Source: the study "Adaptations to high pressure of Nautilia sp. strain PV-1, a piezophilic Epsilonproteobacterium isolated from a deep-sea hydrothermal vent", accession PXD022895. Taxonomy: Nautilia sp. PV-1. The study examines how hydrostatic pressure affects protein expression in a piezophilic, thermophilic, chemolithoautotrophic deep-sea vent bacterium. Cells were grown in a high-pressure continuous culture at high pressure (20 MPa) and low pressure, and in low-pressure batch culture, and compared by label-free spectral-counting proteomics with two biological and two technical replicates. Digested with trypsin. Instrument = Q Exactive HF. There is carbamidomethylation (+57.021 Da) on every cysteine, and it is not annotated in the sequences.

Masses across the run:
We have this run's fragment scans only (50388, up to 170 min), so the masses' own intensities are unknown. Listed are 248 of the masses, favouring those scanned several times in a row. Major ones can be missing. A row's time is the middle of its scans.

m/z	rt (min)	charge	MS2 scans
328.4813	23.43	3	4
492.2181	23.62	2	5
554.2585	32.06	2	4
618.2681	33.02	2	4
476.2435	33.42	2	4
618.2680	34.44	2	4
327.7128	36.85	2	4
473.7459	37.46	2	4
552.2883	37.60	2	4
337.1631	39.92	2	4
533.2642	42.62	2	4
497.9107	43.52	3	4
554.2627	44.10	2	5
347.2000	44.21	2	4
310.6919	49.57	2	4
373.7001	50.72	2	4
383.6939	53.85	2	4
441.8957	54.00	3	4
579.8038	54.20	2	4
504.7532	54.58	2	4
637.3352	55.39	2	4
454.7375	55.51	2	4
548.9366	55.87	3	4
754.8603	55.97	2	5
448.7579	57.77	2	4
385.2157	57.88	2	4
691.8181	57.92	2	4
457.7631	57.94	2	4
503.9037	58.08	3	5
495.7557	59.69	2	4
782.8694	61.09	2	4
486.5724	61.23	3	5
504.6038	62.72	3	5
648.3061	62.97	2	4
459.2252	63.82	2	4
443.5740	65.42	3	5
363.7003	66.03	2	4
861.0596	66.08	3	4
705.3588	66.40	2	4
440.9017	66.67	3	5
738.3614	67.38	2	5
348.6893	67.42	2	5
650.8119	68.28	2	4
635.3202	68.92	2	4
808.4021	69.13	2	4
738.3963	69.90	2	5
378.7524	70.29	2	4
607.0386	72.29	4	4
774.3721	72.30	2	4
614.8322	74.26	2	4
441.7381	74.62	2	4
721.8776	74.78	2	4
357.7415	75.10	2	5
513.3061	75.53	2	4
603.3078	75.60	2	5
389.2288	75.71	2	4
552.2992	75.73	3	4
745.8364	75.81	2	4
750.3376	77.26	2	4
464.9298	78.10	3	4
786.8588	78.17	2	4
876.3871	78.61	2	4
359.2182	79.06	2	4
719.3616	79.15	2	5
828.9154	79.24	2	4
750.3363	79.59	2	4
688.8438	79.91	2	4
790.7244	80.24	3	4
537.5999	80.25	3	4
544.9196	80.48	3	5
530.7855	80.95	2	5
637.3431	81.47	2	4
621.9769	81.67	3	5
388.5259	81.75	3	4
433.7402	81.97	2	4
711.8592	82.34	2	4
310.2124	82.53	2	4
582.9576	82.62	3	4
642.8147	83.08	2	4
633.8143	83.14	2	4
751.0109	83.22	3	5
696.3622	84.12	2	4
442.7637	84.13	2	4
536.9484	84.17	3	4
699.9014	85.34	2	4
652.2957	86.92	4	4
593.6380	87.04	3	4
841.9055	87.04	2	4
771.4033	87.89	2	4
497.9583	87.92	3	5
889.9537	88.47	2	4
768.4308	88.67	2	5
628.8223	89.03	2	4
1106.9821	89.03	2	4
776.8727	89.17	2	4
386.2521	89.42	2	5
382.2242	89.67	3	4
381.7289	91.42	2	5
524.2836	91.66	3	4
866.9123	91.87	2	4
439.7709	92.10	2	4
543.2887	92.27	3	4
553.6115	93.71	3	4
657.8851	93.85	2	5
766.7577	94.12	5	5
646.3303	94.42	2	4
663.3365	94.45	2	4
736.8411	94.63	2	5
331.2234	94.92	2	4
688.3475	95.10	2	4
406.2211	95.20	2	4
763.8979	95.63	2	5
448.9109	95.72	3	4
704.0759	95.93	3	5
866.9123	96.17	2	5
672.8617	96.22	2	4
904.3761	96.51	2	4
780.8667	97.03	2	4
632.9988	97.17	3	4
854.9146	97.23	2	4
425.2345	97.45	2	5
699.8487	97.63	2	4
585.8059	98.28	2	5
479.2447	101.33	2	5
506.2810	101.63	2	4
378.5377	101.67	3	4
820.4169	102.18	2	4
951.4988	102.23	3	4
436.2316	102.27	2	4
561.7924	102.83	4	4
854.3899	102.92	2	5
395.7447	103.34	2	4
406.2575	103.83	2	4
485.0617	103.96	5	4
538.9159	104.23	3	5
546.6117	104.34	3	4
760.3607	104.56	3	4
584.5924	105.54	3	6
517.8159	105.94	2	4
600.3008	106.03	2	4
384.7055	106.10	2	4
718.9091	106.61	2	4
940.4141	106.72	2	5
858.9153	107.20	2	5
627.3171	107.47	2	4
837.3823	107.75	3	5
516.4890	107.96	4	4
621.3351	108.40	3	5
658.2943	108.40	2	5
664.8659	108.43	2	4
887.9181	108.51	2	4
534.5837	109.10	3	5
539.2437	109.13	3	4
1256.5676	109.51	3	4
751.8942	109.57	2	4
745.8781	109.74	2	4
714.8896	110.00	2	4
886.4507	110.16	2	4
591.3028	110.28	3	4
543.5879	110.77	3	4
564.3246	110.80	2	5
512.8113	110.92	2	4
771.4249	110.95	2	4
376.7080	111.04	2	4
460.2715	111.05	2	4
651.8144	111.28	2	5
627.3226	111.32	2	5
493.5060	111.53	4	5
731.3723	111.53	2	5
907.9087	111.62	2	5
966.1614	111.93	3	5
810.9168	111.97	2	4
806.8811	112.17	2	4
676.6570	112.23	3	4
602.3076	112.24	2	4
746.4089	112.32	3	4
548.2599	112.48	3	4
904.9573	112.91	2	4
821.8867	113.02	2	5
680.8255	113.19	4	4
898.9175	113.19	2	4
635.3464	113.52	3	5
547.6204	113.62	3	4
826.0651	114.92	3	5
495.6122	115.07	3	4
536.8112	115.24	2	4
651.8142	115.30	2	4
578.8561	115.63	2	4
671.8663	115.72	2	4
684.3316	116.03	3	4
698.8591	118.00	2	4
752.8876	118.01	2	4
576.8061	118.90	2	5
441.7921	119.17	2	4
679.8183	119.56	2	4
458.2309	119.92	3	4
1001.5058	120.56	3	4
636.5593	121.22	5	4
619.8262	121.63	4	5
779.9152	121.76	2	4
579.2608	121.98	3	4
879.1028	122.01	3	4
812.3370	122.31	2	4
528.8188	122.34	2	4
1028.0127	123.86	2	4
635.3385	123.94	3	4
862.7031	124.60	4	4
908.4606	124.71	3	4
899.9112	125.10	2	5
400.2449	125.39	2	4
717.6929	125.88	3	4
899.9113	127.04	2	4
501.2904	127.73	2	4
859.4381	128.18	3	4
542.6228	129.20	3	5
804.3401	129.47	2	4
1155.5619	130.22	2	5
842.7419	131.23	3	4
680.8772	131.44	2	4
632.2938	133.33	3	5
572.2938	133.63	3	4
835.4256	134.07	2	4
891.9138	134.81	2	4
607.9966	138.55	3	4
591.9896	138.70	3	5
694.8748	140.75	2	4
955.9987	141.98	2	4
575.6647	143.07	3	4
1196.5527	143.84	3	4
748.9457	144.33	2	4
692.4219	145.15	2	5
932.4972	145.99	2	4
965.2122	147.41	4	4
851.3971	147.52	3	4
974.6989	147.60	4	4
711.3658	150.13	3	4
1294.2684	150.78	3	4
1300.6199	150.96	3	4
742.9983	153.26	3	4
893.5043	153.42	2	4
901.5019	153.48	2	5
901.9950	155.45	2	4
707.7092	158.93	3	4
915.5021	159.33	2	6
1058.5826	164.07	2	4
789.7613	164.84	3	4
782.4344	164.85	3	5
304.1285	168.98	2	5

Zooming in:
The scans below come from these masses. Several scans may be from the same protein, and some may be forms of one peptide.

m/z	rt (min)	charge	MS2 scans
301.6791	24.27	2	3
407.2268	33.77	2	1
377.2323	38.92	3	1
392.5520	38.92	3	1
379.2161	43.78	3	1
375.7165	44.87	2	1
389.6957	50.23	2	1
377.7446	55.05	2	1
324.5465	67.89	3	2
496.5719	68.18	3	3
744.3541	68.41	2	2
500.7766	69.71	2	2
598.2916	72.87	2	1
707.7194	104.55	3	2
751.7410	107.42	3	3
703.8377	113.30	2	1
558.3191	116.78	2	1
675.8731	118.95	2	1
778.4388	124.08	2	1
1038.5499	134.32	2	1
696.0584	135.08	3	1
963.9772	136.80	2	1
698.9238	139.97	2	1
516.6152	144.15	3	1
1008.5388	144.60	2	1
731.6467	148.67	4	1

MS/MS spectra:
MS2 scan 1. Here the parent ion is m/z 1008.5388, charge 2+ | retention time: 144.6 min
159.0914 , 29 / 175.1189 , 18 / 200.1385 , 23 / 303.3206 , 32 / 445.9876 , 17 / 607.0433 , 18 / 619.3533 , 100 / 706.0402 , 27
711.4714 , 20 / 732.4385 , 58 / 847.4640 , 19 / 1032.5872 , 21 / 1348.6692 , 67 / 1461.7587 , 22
Candidate peptides: {"VVGGIELDSDALDIPAYLR": "90%"}
Peak labels: [(619.3533, "y5"), (1348.6692, "y12"), (732.4385, "y6"), (1461.7587, "y13"), (847.4640, "y7"), (175.1189, "y1")]

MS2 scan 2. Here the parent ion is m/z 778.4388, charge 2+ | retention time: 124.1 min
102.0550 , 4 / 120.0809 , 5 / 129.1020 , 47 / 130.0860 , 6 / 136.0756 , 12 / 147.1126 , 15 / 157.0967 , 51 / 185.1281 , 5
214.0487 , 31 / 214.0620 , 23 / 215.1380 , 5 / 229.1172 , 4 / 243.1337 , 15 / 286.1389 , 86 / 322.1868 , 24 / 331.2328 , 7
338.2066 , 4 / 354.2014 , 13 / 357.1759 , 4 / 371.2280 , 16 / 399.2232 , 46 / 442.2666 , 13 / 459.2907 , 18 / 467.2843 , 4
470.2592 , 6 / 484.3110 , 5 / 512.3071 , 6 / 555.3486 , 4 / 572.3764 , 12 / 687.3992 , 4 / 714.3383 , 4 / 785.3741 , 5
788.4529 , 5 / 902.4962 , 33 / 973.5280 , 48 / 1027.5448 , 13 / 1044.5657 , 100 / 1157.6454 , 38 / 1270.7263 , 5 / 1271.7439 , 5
Candidate peptides: {"GVELIAANTDIQALK": "99%"}
Peak labels: [(1044.5657, "y10"), (286.1389, "b3"), (157.0967, "b2"), (973.5280, "y9"), (129.1020, "a2"), (399.2232, "b4"), (1157.6454, "y11"), (902.4962, "y8"), (459.2907, "y4"), (371.2280, "a4"), (147.1126, "y1"), (243.1337, "int(EL)"), (442.2666, "y4-NH3"), (1027.5448, "y10-NH3"), (572.3764, "y5"), (331.2328, "y3"), (130.0860, "y1-NH3"), (512.3071, "b5"), (215.1380, "int(EL-CO)"), (484.3110, "a5"), (185.1281, "int(IA)"), (1270.7263, "y12"), (788.4529, "y7"), (687.3992, "y6"), (229.1172, "int(VE)"), (102.0550, "E immonium"), (555.3486, "y5-NH3"), (357.1759, "int(DIQ)")]

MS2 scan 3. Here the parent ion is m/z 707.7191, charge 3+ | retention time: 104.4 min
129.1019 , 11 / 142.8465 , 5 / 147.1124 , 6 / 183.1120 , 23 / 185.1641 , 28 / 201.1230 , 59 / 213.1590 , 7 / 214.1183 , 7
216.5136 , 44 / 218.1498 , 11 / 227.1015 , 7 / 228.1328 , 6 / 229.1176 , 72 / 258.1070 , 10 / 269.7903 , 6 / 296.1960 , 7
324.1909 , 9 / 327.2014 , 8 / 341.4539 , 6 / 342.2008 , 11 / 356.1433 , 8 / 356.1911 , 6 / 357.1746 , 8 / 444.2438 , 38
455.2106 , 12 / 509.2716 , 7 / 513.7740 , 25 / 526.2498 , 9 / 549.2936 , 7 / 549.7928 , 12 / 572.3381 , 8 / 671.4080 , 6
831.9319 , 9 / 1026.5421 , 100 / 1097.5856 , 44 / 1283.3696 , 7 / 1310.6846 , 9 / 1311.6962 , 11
Candidate peptides: {"EVIVEQLNVAPEEVKPEAK": "99%"}
Peak labels: [(1026.5421, "y9"), (229.1176, "b2"), (201.1230, "a2"), (1097.5856, "y10"), (444.2438, "y4"), (185.1641, "int(VI-CO)"), (513.7740, "y9++"), (455.2106, "int(PEEV)"), (218.1498, "y2"), (342.2008, "b3"), (129.1019, "y1-H2O"), (1311.6962, "y12 13C"), (258.1070, "int(EQ)"), (324.1909, "b3-H2O"), (831.9319, "y15-H2O++"), (1310.6846, "y12"), (357.1746, "int(VEQ)"), (356.1433, "int(PEE)"), (572.3381, "y5"), (327.2014, "y6-H2O++"), (213.1590, "int(VI)"), (227.1015, "int(PE)"), (549.2936, "y10++"), (214.1183, "int(NV)"), (671.4080, "y6"), (228.1328, "int(LN)"), (147.1124, "y1"), (356.1911, "int(QLN)")]

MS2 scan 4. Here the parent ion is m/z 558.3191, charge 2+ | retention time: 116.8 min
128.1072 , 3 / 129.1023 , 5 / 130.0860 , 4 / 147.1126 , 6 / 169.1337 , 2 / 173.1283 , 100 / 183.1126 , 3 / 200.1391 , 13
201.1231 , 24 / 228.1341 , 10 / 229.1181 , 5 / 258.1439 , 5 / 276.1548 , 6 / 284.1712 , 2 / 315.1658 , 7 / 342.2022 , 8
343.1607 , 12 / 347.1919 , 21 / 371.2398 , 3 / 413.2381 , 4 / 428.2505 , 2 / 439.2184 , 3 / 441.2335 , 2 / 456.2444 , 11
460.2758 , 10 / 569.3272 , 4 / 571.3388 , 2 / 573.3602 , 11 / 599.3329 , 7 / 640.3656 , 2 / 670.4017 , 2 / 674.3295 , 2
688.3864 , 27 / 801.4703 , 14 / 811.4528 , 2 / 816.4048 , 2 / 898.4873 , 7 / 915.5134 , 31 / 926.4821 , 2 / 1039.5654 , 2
Candidate peptides: {"SLNIDLIAEK": "99%"}
Peak labels: [(173.1283, "a2"), (915.5134, "y8"), (688.3864, "y6"), (201.1231, "b2"), (347.1919, "y3"), (801.4703, "y7"), (200.1391, "int(LN-CO)"), (343.1607, "int(NID)"), (456.2444, "int(LNID)"), (573.3602, "y5"), (460.2758, "y4"), (228.1341, "int(LN)"), (342.2022, "int(IDL)"), (315.1658, "b3"), (898.4873, "y8-NH3"), (147.1126, "y1"), (276.1548, "y2"), (229.1181, "int(ID)"), (129.1023, "y1-H2O"), (258.1439, "y2-H2O"), (413.2381, "int(DLIA)"), (130.0860, "y1-NH3"), (183.1126, "b2-H2O"), (428.2505, "b4")]
Probably mixed in: TRIPMVQSGTIDIAAASMTHK (4+), giving y2 284.1712, b3 371.2398, b5 599.3329, y6 674.3295, y8 816.4048

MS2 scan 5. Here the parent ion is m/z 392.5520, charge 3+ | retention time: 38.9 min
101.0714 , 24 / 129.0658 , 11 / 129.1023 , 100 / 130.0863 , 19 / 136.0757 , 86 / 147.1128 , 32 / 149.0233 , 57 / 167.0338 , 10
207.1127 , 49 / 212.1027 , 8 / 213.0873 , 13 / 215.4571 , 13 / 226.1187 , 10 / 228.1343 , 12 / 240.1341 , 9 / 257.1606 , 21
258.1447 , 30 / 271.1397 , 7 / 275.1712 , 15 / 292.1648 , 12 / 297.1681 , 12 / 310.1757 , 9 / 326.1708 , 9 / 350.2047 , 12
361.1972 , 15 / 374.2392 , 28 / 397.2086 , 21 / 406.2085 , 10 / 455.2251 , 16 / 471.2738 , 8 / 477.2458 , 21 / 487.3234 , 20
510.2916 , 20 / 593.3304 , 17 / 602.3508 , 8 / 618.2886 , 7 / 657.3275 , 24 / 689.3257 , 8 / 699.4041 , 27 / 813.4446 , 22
Candidate peptides: {"AYKNPDIVQK": "99%"}
Peak labels: [(129.1023, "y1-H2O"), (136.0757, "Y immonium"), (207.1127, "a2"), (147.1128, "y1"), (258.1447, "y2-NH3"), (374.2392, "y3"), (699.4041, "y6"), (101.0714, "Q immonium"), (813.4446, "y7"), (257.1606, "y2-H2O"), (477.2458, "b4"), (487.3234, "y4"), (130.0863, "y1-NH3"), (455.2251, "int(KNPD)"), (275.1712, "y2"), (213.0873, "int(PD)"), (350.2047, "y6++"), (228.1343, "int(VQ)"), (292.1648, "int(YK)"), (406.2085, "int(YKN)"), (326.1708, "int(PDI)"), (602.3508, "y5"), (471.2738, "y8++"), (212.1027, "int(NP)"), (689.3257, "b6")]

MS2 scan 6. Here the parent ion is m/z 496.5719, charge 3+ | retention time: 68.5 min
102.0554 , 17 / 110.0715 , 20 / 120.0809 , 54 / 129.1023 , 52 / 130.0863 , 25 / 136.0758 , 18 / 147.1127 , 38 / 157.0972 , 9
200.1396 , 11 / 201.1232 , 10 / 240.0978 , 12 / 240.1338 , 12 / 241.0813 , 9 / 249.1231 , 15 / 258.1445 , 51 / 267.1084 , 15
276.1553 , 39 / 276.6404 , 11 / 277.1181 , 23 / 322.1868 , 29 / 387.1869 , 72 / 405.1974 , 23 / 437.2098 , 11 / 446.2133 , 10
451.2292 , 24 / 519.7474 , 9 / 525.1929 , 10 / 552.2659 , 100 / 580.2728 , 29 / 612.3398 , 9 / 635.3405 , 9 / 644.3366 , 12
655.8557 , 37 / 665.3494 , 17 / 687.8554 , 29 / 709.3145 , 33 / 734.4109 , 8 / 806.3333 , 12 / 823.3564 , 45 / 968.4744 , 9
Candidate peptides: {"ALHEEENIFEEK": "99%"}
Peak labels: [(552.2659, "y4"), (387.1869, "y3-H2O"), (120.0809, "F immonium"), (129.1023, "y1-H2O"), (258.1445, "y2-H2O"), (823.3564, "b7"), (276.1553, "y2"), (147.1127, "y1"), (709.3145, "b6"), (580.2728, "b5"), (322.1868, "b3"), (130.0863, "y1-NH3"), (451.2292, "b4"), (405.1974, "y3"), (277.1181, "int(FE)"), (110.0715, "H immonium"), (665.3494, "y5"), (102.0554, "E immonium"), (249.1231, "int(FE-CO)"), (267.1084, "int(HE)"), (806.3333, "b7-NH3"), (525.1929, "int(HEEE)")]

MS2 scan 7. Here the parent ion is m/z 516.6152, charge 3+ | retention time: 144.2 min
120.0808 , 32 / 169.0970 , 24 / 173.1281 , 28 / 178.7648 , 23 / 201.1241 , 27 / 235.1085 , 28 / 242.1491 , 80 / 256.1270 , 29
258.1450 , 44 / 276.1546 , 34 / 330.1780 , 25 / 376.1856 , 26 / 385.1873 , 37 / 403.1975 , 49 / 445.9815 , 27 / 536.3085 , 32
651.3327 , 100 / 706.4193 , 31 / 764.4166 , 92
Candidate peptides: {"IQTVQDVIDFIEK": "90%"}
Peak labels: [(651.3327, "y5"), (764.4166, "y6"), (242.1491, "b2"), (258.1450, "y2-H2O"), (276.1546, "y2"), (536.3085, "y4"), (120.0808, "F immonium"), (173.1281, "int(TV-CO)"), (201.1241, "int(TV)"), (376.1856, "int(IDF)")]

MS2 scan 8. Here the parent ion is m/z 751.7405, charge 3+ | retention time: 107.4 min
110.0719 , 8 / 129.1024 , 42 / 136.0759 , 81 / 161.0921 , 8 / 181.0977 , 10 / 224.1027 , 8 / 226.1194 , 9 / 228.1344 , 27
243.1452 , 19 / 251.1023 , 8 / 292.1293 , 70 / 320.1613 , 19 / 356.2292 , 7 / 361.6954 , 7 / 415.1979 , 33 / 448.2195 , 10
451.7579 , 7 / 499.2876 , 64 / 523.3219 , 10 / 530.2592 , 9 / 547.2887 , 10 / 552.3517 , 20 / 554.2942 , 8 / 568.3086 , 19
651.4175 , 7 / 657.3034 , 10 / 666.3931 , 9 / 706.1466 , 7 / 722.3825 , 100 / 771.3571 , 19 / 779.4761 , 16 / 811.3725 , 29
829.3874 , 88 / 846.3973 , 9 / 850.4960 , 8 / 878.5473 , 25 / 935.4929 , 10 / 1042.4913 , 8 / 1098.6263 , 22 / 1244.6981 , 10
Candidate peptides: unidentified

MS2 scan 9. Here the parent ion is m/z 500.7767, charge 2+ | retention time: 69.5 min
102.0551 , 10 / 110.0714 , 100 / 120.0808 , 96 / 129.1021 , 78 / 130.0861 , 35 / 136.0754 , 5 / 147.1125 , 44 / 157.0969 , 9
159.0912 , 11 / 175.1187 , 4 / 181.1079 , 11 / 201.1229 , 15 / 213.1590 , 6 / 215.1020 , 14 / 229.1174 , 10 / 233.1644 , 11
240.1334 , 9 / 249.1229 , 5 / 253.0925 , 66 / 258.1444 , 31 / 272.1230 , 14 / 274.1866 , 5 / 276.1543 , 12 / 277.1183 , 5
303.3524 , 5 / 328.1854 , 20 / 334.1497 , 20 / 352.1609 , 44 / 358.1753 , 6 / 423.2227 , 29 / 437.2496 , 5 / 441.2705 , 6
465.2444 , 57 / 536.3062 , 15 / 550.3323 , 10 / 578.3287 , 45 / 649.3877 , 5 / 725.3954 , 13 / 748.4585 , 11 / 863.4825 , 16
Candidate peptides: {"HDVIIFEK": "99%"}
Peak labels: [(110.0714, "H immonium"), (120.0808, "F immonium"), (129.1021, "y1-H2O"), (253.0925, "b2"), (465.2444, "b4"), (578.3287, "b5"), (352.1609, "b3"), (147.1125, "y1"), (130.0861, "y1-NH3"), (258.1444, "y2-H2O"), (423.2227, "y3"), (328.1854, "int(DVI)"), (334.1497, "b3-H2O"), (863.4825, "y7"), (536.3062, "y4"), (215.1020, "int(DV)"), (725.3954, "b6"), (276.1543, "y2"), (748.4585, "y6"), (550.3323, "a5"), (102.0551, "E immonium"), (441.2705, "int(DVII)"), (213.1590, "int(VI)"), (437.2496, "a4"), (249.1229, "int(FE-CO)"), (277.1183, "int(FE)"), (649.3877, "y5")]

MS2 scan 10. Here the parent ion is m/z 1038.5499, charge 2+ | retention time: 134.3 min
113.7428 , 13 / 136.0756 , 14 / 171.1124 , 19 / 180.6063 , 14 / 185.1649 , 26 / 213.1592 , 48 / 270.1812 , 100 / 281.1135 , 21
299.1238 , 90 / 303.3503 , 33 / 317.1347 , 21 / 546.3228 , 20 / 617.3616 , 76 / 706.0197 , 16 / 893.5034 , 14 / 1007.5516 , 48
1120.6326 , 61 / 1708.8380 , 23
Candidate peptides: {"VIGVGGGGNNMINYIATQGIK": "90%"}
Peak labels: [(270.1812, "b3"), (617.3616, "y6"), (1120.6326, "y10"), (213.1592, "b2"), (1007.5516, "y9"), (185.1649, "a2"), (546.3228, "y5"), (171.1124, "int(IG)"), (893.5034, "y8"), (136.0756, "Y immonium")]

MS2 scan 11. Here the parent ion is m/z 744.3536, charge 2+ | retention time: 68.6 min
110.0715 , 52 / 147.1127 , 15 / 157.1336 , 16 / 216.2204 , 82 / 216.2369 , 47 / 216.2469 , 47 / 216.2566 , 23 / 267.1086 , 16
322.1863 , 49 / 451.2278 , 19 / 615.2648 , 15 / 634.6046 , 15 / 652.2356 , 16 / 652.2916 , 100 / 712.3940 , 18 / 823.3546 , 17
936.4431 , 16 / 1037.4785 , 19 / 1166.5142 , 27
Same neutral mass as scan 6, in a different charge state and at about the same time. Recurring here: scan 6's b3, b4, b7 and y1.
Candidate peptides: {"ALHEEENIFEEK": "99%"}
Peak labels: [(652.2916, "y10++"), (110.0715, "H immonium"), (322.1863, "b3"), (1166.5142, "y9"), (1037.4785, "y8"), (451.2278, "b4"), (823.3546, "b7"), (936.4431, "b8"), (267.1086, "int(HE)"), (157.1336, "a2"), (147.1127, "y1")]

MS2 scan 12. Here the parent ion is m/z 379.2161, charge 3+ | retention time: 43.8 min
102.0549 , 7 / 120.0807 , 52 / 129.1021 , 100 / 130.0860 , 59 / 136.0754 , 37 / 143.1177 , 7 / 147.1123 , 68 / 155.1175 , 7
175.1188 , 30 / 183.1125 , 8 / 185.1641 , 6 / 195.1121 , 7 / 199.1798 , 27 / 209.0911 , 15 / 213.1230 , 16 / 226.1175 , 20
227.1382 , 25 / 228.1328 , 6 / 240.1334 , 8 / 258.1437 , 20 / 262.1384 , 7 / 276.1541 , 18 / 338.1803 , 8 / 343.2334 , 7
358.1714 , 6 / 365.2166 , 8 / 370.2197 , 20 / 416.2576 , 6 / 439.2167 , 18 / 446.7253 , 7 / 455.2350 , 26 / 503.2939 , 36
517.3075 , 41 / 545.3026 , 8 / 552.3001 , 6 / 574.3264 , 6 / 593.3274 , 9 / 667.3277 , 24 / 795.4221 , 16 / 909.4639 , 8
Candidate peptides: {"IINKDIYEK": "99%"}
Peak labels: [(129.1021, "y1-H2O"), (147.1123, "y1"), (130.0860, "y1-NH3"), (136.0754, "Y immonium"), (199.1798, "a2"), (455.2350, "y7++"), (667.3277, "y5"), (258.1437, "y2-H2O"), (276.1541, "y2"), (439.2167, "y3"), (795.4221, "y6"), (909.4639, "y7"), (102.0549, "E immonium"), (446.7253, "y7-NH3++"), (358.1714, "int(NKD)"), (552.3001, "y4"), (228.1328, "int(IN)")]

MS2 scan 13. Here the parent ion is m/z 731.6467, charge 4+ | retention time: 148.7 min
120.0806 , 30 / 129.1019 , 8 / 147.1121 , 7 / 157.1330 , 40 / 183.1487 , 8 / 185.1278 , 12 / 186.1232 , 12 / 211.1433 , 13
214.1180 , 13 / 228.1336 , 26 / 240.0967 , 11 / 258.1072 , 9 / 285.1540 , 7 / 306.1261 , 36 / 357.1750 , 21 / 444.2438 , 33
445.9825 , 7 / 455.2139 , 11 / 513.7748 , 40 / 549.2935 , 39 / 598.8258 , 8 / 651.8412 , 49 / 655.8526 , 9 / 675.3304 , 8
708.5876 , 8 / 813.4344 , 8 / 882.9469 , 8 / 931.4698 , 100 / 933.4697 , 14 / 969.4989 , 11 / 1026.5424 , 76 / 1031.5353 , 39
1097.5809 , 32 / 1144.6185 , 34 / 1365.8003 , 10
Compared with scan 3, the neutral mass is about 802.42 Da heavier. Recurring here: scan 3's y1, y4, y9, y9++, y10 and y10++. Shifted by that mass: that scan's b2 to 1031.5353 (b9 here), b3 to 1144.6185 (b10 here).
Candidate peptides: {"ALFDEVKEVIVEQLNVAPEEVKPEAK": "90%"}
Peak labels: [(1026.5424, "y9"), (513.7748, "y9++"), (157.1330, "a2"), (1031.5353, "b9"), (549.2935, "y10++"), (1144.6185, "b10"), (444.2438, "y4"), (1097.5809, "y10"), (120.0806, "F immonium"), (228.1336, "int(LN)"), (357.1750, "int(VEQ)"), (214.1180, "int(NV)"), (185.1278, "b2"), (186.1232, "int(NV-CO)"), (455.2139, "int(PEEV)"), (240.0967, "int(EQ-H2O)"), (655.8526, "y12++"), (258.1072, "int(EQ)"), (675.3304, "b6"), (129.1019, "y1-H2O"), (598.8258, "y11++"), (285.1540, "int(NVA)"), (147.1121, "y1")]

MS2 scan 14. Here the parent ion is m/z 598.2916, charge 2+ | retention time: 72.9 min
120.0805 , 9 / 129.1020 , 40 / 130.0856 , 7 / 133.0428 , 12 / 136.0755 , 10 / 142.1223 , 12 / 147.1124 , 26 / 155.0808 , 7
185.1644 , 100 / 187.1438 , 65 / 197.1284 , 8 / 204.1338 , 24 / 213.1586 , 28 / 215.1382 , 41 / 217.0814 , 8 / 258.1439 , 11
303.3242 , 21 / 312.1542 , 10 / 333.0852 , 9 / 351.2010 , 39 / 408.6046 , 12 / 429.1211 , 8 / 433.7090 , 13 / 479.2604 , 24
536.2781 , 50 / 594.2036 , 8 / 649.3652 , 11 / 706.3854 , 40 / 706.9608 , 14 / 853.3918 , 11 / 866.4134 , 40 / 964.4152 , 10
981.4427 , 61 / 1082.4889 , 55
Candidate peptides: {"ITDCGLGQFGK": "99%"}
Peak labels: [(187.1438, "a2"), (981.4427, "y9"), (1082.4889, "y10"), (536.2781, "y5"), (215.1382, "b2"), (866.4134, "y8"), (706.3854, "y7"), (129.1020, "y1-H2O"), (351.2010, "y3"), (147.1124, "y1"), (204.1338, "y2"), (479.2604, "y4"), (433.7090, "y8++"), (133.0428, "C(cam) immonium"), (649.3652, "y6"), (312.1542, "b3-H2O"), (964.4152, "y9-NH3"), (120.0805, "F immonium"), (333.0852, "int(DCG)"), (217.0814, "int(TD)"), (197.1284, "b2-H2O"), (130.0856, "y1-NH3")]

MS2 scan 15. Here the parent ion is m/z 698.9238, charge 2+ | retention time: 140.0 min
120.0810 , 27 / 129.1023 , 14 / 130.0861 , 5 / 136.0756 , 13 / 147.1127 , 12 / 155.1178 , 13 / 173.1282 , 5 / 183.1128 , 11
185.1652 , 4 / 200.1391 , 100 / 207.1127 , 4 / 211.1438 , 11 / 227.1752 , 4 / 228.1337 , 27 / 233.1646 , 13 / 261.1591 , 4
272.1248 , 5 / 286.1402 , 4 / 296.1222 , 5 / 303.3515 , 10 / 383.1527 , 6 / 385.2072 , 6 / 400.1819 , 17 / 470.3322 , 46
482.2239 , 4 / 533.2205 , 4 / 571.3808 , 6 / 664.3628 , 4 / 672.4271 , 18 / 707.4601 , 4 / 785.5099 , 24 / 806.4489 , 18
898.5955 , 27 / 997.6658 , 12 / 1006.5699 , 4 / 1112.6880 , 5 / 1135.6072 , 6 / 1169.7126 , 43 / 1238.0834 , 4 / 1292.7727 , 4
Candidate peptides: {"NIGDVLLTTPLIK": "99%"}
Peak labels: [(200.1391, "a2"), (470.3322, "y4"), (1169.7126, "y11"), (898.5955, "y8"), (228.1337, "b2"), (785.5099, "y7"), (672.4271, "y6"), (400.1819, "b4"), (129.1023, "y1-H2O"), (147.1127, "y1"), (997.6658, "y9"), (211.1438, "int(PL)"), (571.3808, "y5"), (385.2072, "int(IGDV)"), (383.1527, "b4-NH3"), (272.1248, "int(GDV)"), (1112.6880, "y10"), (130.0861, "y1-NH3"), (482.2239, "b5-NH3"), (286.1402, "int(IGD)"), (227.1752, "int(LL)")]

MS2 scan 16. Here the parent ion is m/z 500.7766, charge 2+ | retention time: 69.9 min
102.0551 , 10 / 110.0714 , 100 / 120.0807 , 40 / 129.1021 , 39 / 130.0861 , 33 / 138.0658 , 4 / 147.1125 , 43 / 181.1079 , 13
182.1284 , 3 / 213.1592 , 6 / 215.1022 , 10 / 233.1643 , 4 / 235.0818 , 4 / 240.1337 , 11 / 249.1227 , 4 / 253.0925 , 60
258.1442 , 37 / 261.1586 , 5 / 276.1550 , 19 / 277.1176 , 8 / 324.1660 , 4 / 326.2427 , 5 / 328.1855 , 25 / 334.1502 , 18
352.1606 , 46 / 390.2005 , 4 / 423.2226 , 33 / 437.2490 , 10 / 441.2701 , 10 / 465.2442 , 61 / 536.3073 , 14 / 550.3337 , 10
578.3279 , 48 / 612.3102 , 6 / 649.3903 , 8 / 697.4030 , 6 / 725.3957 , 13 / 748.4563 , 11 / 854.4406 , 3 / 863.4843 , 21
The same precursor as scan 9 and at about the same time. The peaks in common include scan 9's b6, y1, y2, y3, y4, y5, y6 and y7.
Candidate peptides: {"HDVIIFEK": "99%"}
Peak labels: [(110.0714, "H immonium"), (465.2442, "b4"), (253.0925, "b2"), (578.3279, "b5"), (352.1606, "b3"), (147.1125, "y1"), (120.0807, "F immonium"), (129.1021, "y1-H2O"), (258.1442, "y2-H2O"), (130.0861, "y1-NH3"), (423.2226, "y3"), (328.1855, "int(DVI)"), (863.4843, "y7"), (276.1550, "y2"), (334.1502, "b3-H2O"), (536.3073, "y4"), (725.3957, "b6"), (748.4563, "y6"), (215.1022, "int(DV)"), (102.0551, "E immonium"), (550.3337, "a5"), (441.2701, "int(DVII)"), (437.2490, "a4"), (649.3903, "y5"), (277.1176, "int(FE)"), (213.1592, "int(VI)"), (697.4030, "a6"), (261.1586, "int(IF)"), (326.2427, "int(VII)"), (324.1660, "a3"), (235.0818, "b2-H2O"), (249.1227, "int(FE-CO)"), (233.1643, "int(IF-CO)"), (390.2005, "int(IFE)"), (854.4406, "b7")]

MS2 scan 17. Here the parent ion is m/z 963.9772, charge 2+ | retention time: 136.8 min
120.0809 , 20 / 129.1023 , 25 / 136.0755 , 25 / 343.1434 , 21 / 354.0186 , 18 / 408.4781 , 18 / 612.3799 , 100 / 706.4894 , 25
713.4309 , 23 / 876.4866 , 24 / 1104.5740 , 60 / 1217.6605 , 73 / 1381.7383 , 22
Candidate peptides: {"ISCWYLNNYTPLNLR": "90%"}
Peak labels: [(612.3799, "y5"), (1217.6605, "y10"), (1104.5740, "y9"), (136.0755, "Y immonium"), (876.4866, "y7"), (713.4309, "y6"), (343.1434, "b3-H2O")]

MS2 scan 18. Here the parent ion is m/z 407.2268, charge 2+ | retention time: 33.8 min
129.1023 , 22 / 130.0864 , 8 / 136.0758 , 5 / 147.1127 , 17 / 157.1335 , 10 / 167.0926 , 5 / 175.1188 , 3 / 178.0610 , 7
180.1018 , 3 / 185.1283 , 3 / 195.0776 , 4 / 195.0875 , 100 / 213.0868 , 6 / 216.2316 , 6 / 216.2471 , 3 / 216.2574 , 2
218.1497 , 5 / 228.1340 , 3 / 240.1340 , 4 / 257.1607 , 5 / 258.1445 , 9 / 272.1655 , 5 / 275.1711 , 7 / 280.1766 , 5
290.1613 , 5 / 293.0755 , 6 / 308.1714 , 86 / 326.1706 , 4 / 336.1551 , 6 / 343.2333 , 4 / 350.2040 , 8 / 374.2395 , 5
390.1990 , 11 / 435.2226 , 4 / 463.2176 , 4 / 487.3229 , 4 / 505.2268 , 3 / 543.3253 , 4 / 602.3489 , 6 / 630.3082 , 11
Compared with scan 5, this peptide measures about 362.20 Da lighter. The peaks in common include that scan's y1, y2, y3, y4, y5 and y6++.
Candidate peptides: {"NPDIVQK": "98%"}
Peak labels: [(129.1023, "y1-H2O"), (147.1127, "y1"), (258.1445, "y2-NH3"), (130.0864, "y1-NH3"), (350.2040, "y6++"), (275.1711, "y2"), (602.3489, "y5"), (257.1607, "y2-H2O"), (374.2395, "y3"), (195.0776, "b2-NH3"), (487.3229, "y4")]

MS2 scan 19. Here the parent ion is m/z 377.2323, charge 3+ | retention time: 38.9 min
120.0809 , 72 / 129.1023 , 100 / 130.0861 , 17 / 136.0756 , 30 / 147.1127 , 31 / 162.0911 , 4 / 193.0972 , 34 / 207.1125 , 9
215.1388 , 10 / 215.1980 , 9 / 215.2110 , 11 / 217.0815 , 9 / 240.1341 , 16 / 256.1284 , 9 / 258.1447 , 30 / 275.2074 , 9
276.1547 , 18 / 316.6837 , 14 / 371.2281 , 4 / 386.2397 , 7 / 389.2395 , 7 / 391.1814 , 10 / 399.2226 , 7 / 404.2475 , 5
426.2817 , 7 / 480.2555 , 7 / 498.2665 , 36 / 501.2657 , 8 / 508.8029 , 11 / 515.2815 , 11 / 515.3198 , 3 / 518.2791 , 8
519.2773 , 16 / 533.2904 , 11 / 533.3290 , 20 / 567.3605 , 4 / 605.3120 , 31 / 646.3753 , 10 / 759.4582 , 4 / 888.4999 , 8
Candidate peptides: {"IKELLEEKK": "99%"}
Peak labels: [(129.1023, "y1-H2O"), (147.1127, "y1"), (258.1447, "y4-H2O++"), (130.0861, "y1-NH3"), (515.2815, "y4-H2O"), (508.8029, "y8++"), (533.2904, "y4"), (646.3753, "y5"), (275.2074, "y2"), (888.4999, "y7"), (386.2397, "y3-H2O"), (404.2475, "y3"), (371.2281, "b3"), (759.4582, "y6")]

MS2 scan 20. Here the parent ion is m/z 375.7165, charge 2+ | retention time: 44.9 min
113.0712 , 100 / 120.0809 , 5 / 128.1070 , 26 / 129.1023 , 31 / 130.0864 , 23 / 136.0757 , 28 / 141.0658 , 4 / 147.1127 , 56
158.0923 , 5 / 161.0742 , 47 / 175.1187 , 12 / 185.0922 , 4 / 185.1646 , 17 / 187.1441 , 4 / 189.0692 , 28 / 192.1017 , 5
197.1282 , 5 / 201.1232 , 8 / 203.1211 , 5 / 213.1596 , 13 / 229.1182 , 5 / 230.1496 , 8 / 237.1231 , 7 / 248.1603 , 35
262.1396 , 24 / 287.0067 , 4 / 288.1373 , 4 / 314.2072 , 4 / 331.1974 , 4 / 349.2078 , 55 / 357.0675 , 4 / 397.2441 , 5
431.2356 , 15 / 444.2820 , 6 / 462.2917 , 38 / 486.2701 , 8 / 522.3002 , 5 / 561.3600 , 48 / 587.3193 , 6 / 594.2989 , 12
Candidate peptides: no peptide assigned

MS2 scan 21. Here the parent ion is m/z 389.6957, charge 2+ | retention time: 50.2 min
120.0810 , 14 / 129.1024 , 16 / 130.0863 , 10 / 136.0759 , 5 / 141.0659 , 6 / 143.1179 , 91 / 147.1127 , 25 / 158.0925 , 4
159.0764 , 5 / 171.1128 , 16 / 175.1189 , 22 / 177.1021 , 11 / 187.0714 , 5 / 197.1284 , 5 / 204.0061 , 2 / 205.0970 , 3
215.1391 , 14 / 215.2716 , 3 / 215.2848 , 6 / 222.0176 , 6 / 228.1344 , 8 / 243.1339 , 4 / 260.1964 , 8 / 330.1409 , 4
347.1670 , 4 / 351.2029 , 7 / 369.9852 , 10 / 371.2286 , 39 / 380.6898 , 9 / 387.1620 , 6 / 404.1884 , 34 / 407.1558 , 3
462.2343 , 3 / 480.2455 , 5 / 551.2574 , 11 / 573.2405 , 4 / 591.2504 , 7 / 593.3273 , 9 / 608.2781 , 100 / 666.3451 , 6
Candidate peptides: {"GIGFGGDR": "99%"}
Peak labels: [(608.2781, "y6"), (143.1179, "a2"), (404.1884, "y4"), (175.1189, "y1"), (171.1128, "b2"), (120.0810, "F immonium"), (177.1021, "int(GF-CO)"), (551.2574, "y5"), (380.6898, "prec-H2O++"), (228.1344, "b3"), (591.2504, "y6-NH3"), (387.1620, "y4-NH3"), (330.1409, "y3-NH3"), (158.0925, "y1-NH3"), (347.1670, "y3"), (205.0970, "int(GF)")]

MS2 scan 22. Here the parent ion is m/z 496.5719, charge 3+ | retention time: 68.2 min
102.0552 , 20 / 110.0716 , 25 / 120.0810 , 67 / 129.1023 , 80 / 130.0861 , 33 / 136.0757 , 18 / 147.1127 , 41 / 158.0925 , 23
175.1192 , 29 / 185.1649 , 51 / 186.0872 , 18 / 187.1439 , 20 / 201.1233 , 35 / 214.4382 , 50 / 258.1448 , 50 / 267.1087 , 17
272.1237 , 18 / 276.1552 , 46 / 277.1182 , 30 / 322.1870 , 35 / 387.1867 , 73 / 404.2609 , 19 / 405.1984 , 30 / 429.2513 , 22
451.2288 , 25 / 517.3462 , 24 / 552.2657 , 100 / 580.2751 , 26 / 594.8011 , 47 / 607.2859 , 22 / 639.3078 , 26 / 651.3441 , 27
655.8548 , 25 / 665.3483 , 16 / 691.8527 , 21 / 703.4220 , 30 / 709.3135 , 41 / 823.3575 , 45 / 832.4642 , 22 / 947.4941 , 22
Same precursor as scan 6 and at about the same time. Shared peaks include that scan's b5, b6, b7, y1, y2, y3, y4 and y5.
Candidate peptides: {"ALHEEENIFEEK": "99%"}
Peak labels: [(552.2657, "y4"), (129.1023, "y1-H2O"), (387.1867, "y3-H2O"), (120.0810, "F immonium"), (258.1448, "y2-H2O"), (276.1552, "y2"), (823.3575, "b7"), (147.1127, "y1"), (709.3135, "b6"), (322.1870, "b3"), (130.0861, "y1-NH3"), (405.1984, "y3"), (277.1182, "int(FE)"), (580.2751, "b5"), (451.2288, "b4"), (110.0716, "H immonium"), (102.0552, "E immonium"), (267.1087, "int(HE)"), (665.3483, "y5")]
Probably mixed in: IVDTNDEWITKR (3+), giving y1 175.1192, y3 404.2609, y4 517.3462, y5 703.4220, y6 832.4642, y7 947.4941

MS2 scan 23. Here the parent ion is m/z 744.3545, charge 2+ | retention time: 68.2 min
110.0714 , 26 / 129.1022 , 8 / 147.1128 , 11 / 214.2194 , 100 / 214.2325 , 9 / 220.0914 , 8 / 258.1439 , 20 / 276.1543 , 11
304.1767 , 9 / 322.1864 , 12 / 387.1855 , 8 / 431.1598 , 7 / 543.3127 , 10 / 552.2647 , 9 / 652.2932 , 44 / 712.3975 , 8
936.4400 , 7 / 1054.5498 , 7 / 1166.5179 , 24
Same neutral mass as scan 6, at another charge and at about the same time. Shared peaks include that scan's b3, y1, y2 and y4.
Candidate peptides: {"ALHEEENIFEEK": "90%"}
Peak labels: [(652.2932, "y10++"), (110.0714, "H immonium"), (1166.5179, "y9"), (258.1439, "y2-H2O"), (322.1864, "b3"), (276.1543, "y2"), (147.1128, "y1"), (552.2647, "y4"), (304.1767, "b3-H2O"), (387.1855, "y3-H2O"), (129.1022, "y1-H2O"), (936.4400, "b8")]

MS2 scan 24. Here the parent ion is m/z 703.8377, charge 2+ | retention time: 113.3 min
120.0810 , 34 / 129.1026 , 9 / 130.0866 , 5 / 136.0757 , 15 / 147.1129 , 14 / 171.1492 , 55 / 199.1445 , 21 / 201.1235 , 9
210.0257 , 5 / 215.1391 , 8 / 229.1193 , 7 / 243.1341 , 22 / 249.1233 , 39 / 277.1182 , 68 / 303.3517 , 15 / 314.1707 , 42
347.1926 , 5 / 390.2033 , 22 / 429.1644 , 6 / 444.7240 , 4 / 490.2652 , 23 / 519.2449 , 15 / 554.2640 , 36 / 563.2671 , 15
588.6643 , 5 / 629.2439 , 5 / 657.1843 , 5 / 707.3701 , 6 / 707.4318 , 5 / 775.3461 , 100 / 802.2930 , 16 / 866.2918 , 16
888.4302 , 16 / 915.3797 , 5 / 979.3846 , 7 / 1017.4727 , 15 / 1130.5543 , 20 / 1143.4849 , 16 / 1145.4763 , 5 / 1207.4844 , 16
Candidate peptides: {"FEIEIPDSEAEK": "99%"}
Peak labels: [(775.3461, "y7"), (277.1182, "b2"), (249.1233, "a2"), (120.0810, "F immonium"), (243.1341, "int(EI)"), (390.2033, "b3"), (1130.5543, "y10"), (888.4302, "y8"), (563.2671, "y5"), (1017.4727, "y9"), (519.2449, "b4"), (147.1129, "y1"), (129.1026, "y1-H2O"), (215.1391, "int(EI-CO)"), (429.1644, "int(PDSE)"), (629.2439, "int(PDSEAE)"), (130.0866, "y1-NH3"), (347.1926, "y3"), (444.7240, "y8++")]

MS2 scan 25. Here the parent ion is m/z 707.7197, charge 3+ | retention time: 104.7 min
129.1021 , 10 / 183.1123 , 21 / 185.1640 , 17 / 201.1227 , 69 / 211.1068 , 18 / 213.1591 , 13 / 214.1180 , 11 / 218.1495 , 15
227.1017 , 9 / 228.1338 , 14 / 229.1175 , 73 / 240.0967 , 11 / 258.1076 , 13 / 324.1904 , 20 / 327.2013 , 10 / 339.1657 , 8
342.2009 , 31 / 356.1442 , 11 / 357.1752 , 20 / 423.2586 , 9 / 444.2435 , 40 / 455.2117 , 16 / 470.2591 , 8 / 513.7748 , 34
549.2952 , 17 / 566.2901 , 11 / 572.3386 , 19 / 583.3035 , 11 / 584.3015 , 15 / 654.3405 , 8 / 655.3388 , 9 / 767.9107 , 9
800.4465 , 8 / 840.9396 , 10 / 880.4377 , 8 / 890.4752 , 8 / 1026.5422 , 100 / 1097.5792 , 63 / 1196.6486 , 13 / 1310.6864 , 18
The same precursor as scan 3 and at about the same time. Recurring here: scan 3's y2, y4, y5, y9, y9++, y10, y10++ and y12.
Candidate peptides: {"EVIVEQLNVAPEEVKPEAK": "99%"}
Peak labels: [(1026.5422, "y9"), (229.1175, "b2"), (201.1227, "a2"), (1097.5792, "y10"), (444.2435, "y4"), (513.7748, "y9++"), (342.2009, "b3"), (324.1904, "b3-H2O"), (357.1752, "int(VEQ)"), (572.3386, "y5"), (211.1068, "b2-H2O"), (1310.6864, "y12"), (185.1640, "int(VI-CO)"), (549.2952, "y10++"), (455.2117, "int(PEEV)"), (218.1495, "y2"), (228.1338, "int(LN)"), (213.1591, "int(VI)"), (1196.6486, "y11"), (258.1076, "int(EQ)"), (240.0967, "int(EQ-H2O)"), (583.3035, "int(PEEVK)"), (214.1180, "int(NV)"), (356.1442, "int(PEE)"), (327.2013, "y6-H2O++"), (129.1021, "y1-H2O"), (840.9396, "y15++"), (767.9107, "y14-NH3++"), (227.1017, "int(PE)"), (423.2586, "b4-H2O"), (890.4752, "y16++"), (800.4465, "y7"), (470.2591, "int(IVEQ)"), (339.1657, "int(VEQ-H2O)")]

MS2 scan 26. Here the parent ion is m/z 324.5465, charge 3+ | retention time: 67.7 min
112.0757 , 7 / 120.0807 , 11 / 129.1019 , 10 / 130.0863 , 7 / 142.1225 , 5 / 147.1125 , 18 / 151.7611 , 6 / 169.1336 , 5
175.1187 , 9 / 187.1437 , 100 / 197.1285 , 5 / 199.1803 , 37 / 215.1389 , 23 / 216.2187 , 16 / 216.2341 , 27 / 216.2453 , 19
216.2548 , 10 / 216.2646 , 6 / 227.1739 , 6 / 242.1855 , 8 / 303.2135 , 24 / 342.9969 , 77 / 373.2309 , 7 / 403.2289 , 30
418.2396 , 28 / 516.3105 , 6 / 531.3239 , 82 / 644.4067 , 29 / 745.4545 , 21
Candidate peptides: {"LLTIIDRK": "99%"}
Peak labels: [(187.1437, "int(LT-CO)"), (531.3239, "y4"), (199.1803, "a2"), (644.4067, "y5"), (418.2396, "y3"), (303.2135, "y2"), (215.1389, "int(LT)"), (745.4545, "y6"), (147.1125, "y1"), (129.1019, "y1-H2O"), (373.2309, "y6++"), (130.0863, "y1-NH3"), (227.1739, "b2"), (197.1285, "int(LT-H2O)")]

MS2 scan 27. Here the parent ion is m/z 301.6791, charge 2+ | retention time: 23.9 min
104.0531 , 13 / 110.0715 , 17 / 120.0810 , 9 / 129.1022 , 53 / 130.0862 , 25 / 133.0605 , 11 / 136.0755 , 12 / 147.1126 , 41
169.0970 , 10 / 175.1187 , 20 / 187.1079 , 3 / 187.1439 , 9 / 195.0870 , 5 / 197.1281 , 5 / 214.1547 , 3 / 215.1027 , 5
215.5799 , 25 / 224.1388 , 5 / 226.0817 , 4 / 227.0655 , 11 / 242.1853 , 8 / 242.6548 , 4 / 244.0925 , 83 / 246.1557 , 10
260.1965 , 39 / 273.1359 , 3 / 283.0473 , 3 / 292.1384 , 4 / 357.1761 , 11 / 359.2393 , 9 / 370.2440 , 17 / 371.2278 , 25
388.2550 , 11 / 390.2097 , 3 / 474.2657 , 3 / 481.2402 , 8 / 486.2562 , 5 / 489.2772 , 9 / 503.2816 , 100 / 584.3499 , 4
Candidate peptides: not identified

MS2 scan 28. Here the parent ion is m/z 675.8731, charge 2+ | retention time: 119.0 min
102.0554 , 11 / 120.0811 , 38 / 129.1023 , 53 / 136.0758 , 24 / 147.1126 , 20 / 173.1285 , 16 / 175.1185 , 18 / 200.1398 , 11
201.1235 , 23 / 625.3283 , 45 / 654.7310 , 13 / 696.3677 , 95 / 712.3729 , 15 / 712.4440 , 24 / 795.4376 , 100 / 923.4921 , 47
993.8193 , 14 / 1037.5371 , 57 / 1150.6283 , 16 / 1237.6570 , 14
Candidate peptides: {"LSLNQVAYLSSR": "99%"}
Peak labels: [(795.4376, "y7"), (696.3677, "y6"), (1037.5371, "y9"), (923.4921, "y8"), (625.3283, "y5"), (136.0758, "Y immonium"), (201.1235, "b2"), (175.1185, "y1"), (1150.6283, "y10"), (173.1285, "a2"), (1237.6570, "y11")]

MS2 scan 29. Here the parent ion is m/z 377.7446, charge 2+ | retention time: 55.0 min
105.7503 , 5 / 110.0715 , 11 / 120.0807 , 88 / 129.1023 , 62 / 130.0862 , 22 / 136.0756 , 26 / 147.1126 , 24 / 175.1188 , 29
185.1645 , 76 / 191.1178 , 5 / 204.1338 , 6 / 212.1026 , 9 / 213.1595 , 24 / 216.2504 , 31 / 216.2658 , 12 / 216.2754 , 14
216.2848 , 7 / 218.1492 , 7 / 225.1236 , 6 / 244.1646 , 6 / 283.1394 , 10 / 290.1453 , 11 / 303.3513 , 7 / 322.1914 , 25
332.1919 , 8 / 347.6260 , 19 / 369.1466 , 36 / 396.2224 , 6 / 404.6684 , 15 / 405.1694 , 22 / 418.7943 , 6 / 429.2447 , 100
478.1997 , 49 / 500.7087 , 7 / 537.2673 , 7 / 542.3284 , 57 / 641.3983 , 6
Candidate peptides: {"IVIPNAK": "99%"}
Peak labels: [(429.2447, "y4"), (185.1645, "a2"), (129.1023, "y1-H2O"), (542.3284, "y5"), (213.1595, "b2"), (147.1126, "y1"), (130.0862, "y1-NH3"), (283.1394, "int(PNA)"), (332.1919, "y3"), (218.1492, "y2"), (641.3983, "y6"), (396.2224, "int(IPNA)")]

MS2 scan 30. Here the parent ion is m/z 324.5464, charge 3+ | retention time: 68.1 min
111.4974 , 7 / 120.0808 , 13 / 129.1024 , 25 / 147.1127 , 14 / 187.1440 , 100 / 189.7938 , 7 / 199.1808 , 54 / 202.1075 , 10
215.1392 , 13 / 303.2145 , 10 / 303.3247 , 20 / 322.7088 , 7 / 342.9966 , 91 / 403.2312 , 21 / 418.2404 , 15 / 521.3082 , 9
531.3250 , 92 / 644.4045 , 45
The same precursor as scan 26 and at about the same time. Recurring here: that scan's y1, y2, y3, y4 and y5.
Candidate peptides: {"LLTIIDRK": "98%"}
Peak labels: [(187.1440, "int(LT-CO)"), (531.3250, "y4"), (199.1808, "a2"), (644.4045, "y5"), (129.1024, "y1-H2O"), (418.2404, "y3"), (147.1127, "y1"), (215.1392, "int(LT)"), (303.2145, "y2"), (322.7088, "y5++")]

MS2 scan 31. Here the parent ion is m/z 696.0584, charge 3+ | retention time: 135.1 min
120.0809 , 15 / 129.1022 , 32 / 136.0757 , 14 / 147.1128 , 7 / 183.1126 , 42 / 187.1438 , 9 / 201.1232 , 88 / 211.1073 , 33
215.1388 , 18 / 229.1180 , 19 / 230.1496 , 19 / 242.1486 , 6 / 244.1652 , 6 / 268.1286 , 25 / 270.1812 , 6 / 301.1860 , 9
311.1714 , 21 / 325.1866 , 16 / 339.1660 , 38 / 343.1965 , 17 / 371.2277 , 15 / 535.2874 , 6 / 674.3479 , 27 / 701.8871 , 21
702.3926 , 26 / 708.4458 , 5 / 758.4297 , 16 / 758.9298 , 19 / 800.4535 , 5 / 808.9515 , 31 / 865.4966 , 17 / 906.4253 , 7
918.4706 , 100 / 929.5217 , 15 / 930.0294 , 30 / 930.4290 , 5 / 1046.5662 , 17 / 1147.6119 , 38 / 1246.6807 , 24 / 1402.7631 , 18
Candidate peptides: {"EVGALTIGVVTKPFPFEGPK": "99%"}
Peak labels: [(918.4706, "y8"), (201.1232, "a2"), (1147.6119, "y10"), (339.1660, "b4-H2O"), (211.1073, "b2-H2O"), (129.1022, "y1-H2O"), (808.9515, "y15++"), (930.0294, "y18++ 13C"), (674.3479, "y6"), (702.3926, "y13++ 13C"), (268.1286, "b3-H2O"), (1246.6807, "y11"), (701.8871, "y13++"), (758.9298, "y14++ 13C"), (230.1496, "int(TK)"), (229.1180, "b2"), (1402.7631, "y13"), (215.1388, "int(LT)"), (343.1965, "int(GALT)"), (865.4966, "y16++"), (1046.5662, "y9"), (758.4297, "y14++"), (929.5217, "y18++"), (120.0809, "F immonium"), (371.2277, "int(TIGV)"), (301.1860, "y3"), (187.1438, "int(LT-CO)"), (147.1128, "y1"), (270.1812, "int(IGV)"), (244.1652, "y2"), (242.1486, "int(GAL)")]

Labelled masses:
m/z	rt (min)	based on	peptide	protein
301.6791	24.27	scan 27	no label	-
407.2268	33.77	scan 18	NPDIVQK	Inositol monophosphatase family (B9L786)
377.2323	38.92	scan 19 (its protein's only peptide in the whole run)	IKELLEEKK	rsfS (rests on one peptide)
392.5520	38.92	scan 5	AYKNPDIVQK	Inositol monophosphatase family (B9L786)
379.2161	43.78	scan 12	IINKDIYEK	Lipopolysaccharide heptosyltransferase III (B9L6W3)
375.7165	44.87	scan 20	no label	-
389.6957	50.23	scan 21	GIGFGGDR	Inositol monophosphatase family (B9L786)
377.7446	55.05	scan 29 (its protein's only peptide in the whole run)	IVIPNAK	Sulfate/molybdate ABC transporter, permease protein (B9L5R7) (rests on one peptide)
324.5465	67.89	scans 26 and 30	LLTIIDRK	ftsZ
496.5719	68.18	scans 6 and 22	ALHEEENIFEEK	Inositol monophosphatase family (B9L786)
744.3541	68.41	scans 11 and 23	ALHEEENIFEEK	Inositol monophosphatase family (B9L786)
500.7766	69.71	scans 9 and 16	HDVIIFEK	Inositol monophosphatase family (B9L786)
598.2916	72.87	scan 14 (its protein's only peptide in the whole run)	ITDCGLGQFGK	ModE repressor domain protein (B9L5P9) (rests on one peptide)
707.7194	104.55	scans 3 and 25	EVIVEQLNVAPEEVKPEAK	acpP
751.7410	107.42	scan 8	no label	-
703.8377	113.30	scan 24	FEIEIPDSEAEK	acpP
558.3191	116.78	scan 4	SLNIDLIAEK	Inositol monophosphatase family (B9L786)
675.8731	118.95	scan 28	LSLNQVAYLSSR	Lipopolysaccharide heptosyltransferase III (B9L6W3)
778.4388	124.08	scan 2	GVELIAANTDIQALK	ftsZ
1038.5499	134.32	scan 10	VIGVGGGGNNMINYIATQGIK	ftsZ
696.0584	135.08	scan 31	EVGALTIGVVTKPFPFEGPK	ftsZ
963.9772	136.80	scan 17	ISCWYLNNYTPLNLR	MscS Mechanosensitive ion channel (B9L8D8)
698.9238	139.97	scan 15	NIGDVLLTTPLIK	Lipopolysaccharide heptosyltransferase III (B9L6W3)
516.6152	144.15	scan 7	IQTVQDVIDFIEK	acpP
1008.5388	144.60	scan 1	VVGGIELDSDALDIPAYLR	ftsZ
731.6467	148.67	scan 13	ALFDEVKEVIVEQLNVAPEEVKPEAK	acpP

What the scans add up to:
- Scans 1, 2, 10, 26, 30 and 31: 5 peptides of Cell division protein FtsZ (ftsZ, B9L9R7, Nautilia profundicola). These scans cover residues 18-53, 125-144, 171-178 and 346-364 of its 368 residues.
- Scans 3, 7, 13, 24 and 25: 4 peptides of Acyl carrier protein (acpP, B9L7V8, Nautilia profundicola). These scans cover residues 2-27 and 50-74 of its 77 residues.
- Scans 4, 5, 6, 9, 11, 16, 18, 21, 22 and 23: 6 peptides of Inositol monophosphatase family (NAMH_0052, B9L786, Nautilia profundicola). These scans cover residues 17-46 and 137-154 of its 229 residues.
- Scans 12, 15 and 28: 3 peptides of Lipopolysaccharide heptosyltransferase III (NAMH_1721, B9L6W3, Nautilia profundicola). These scans cover residues 10-22, 146-154 and 241-252 of its 352 residues.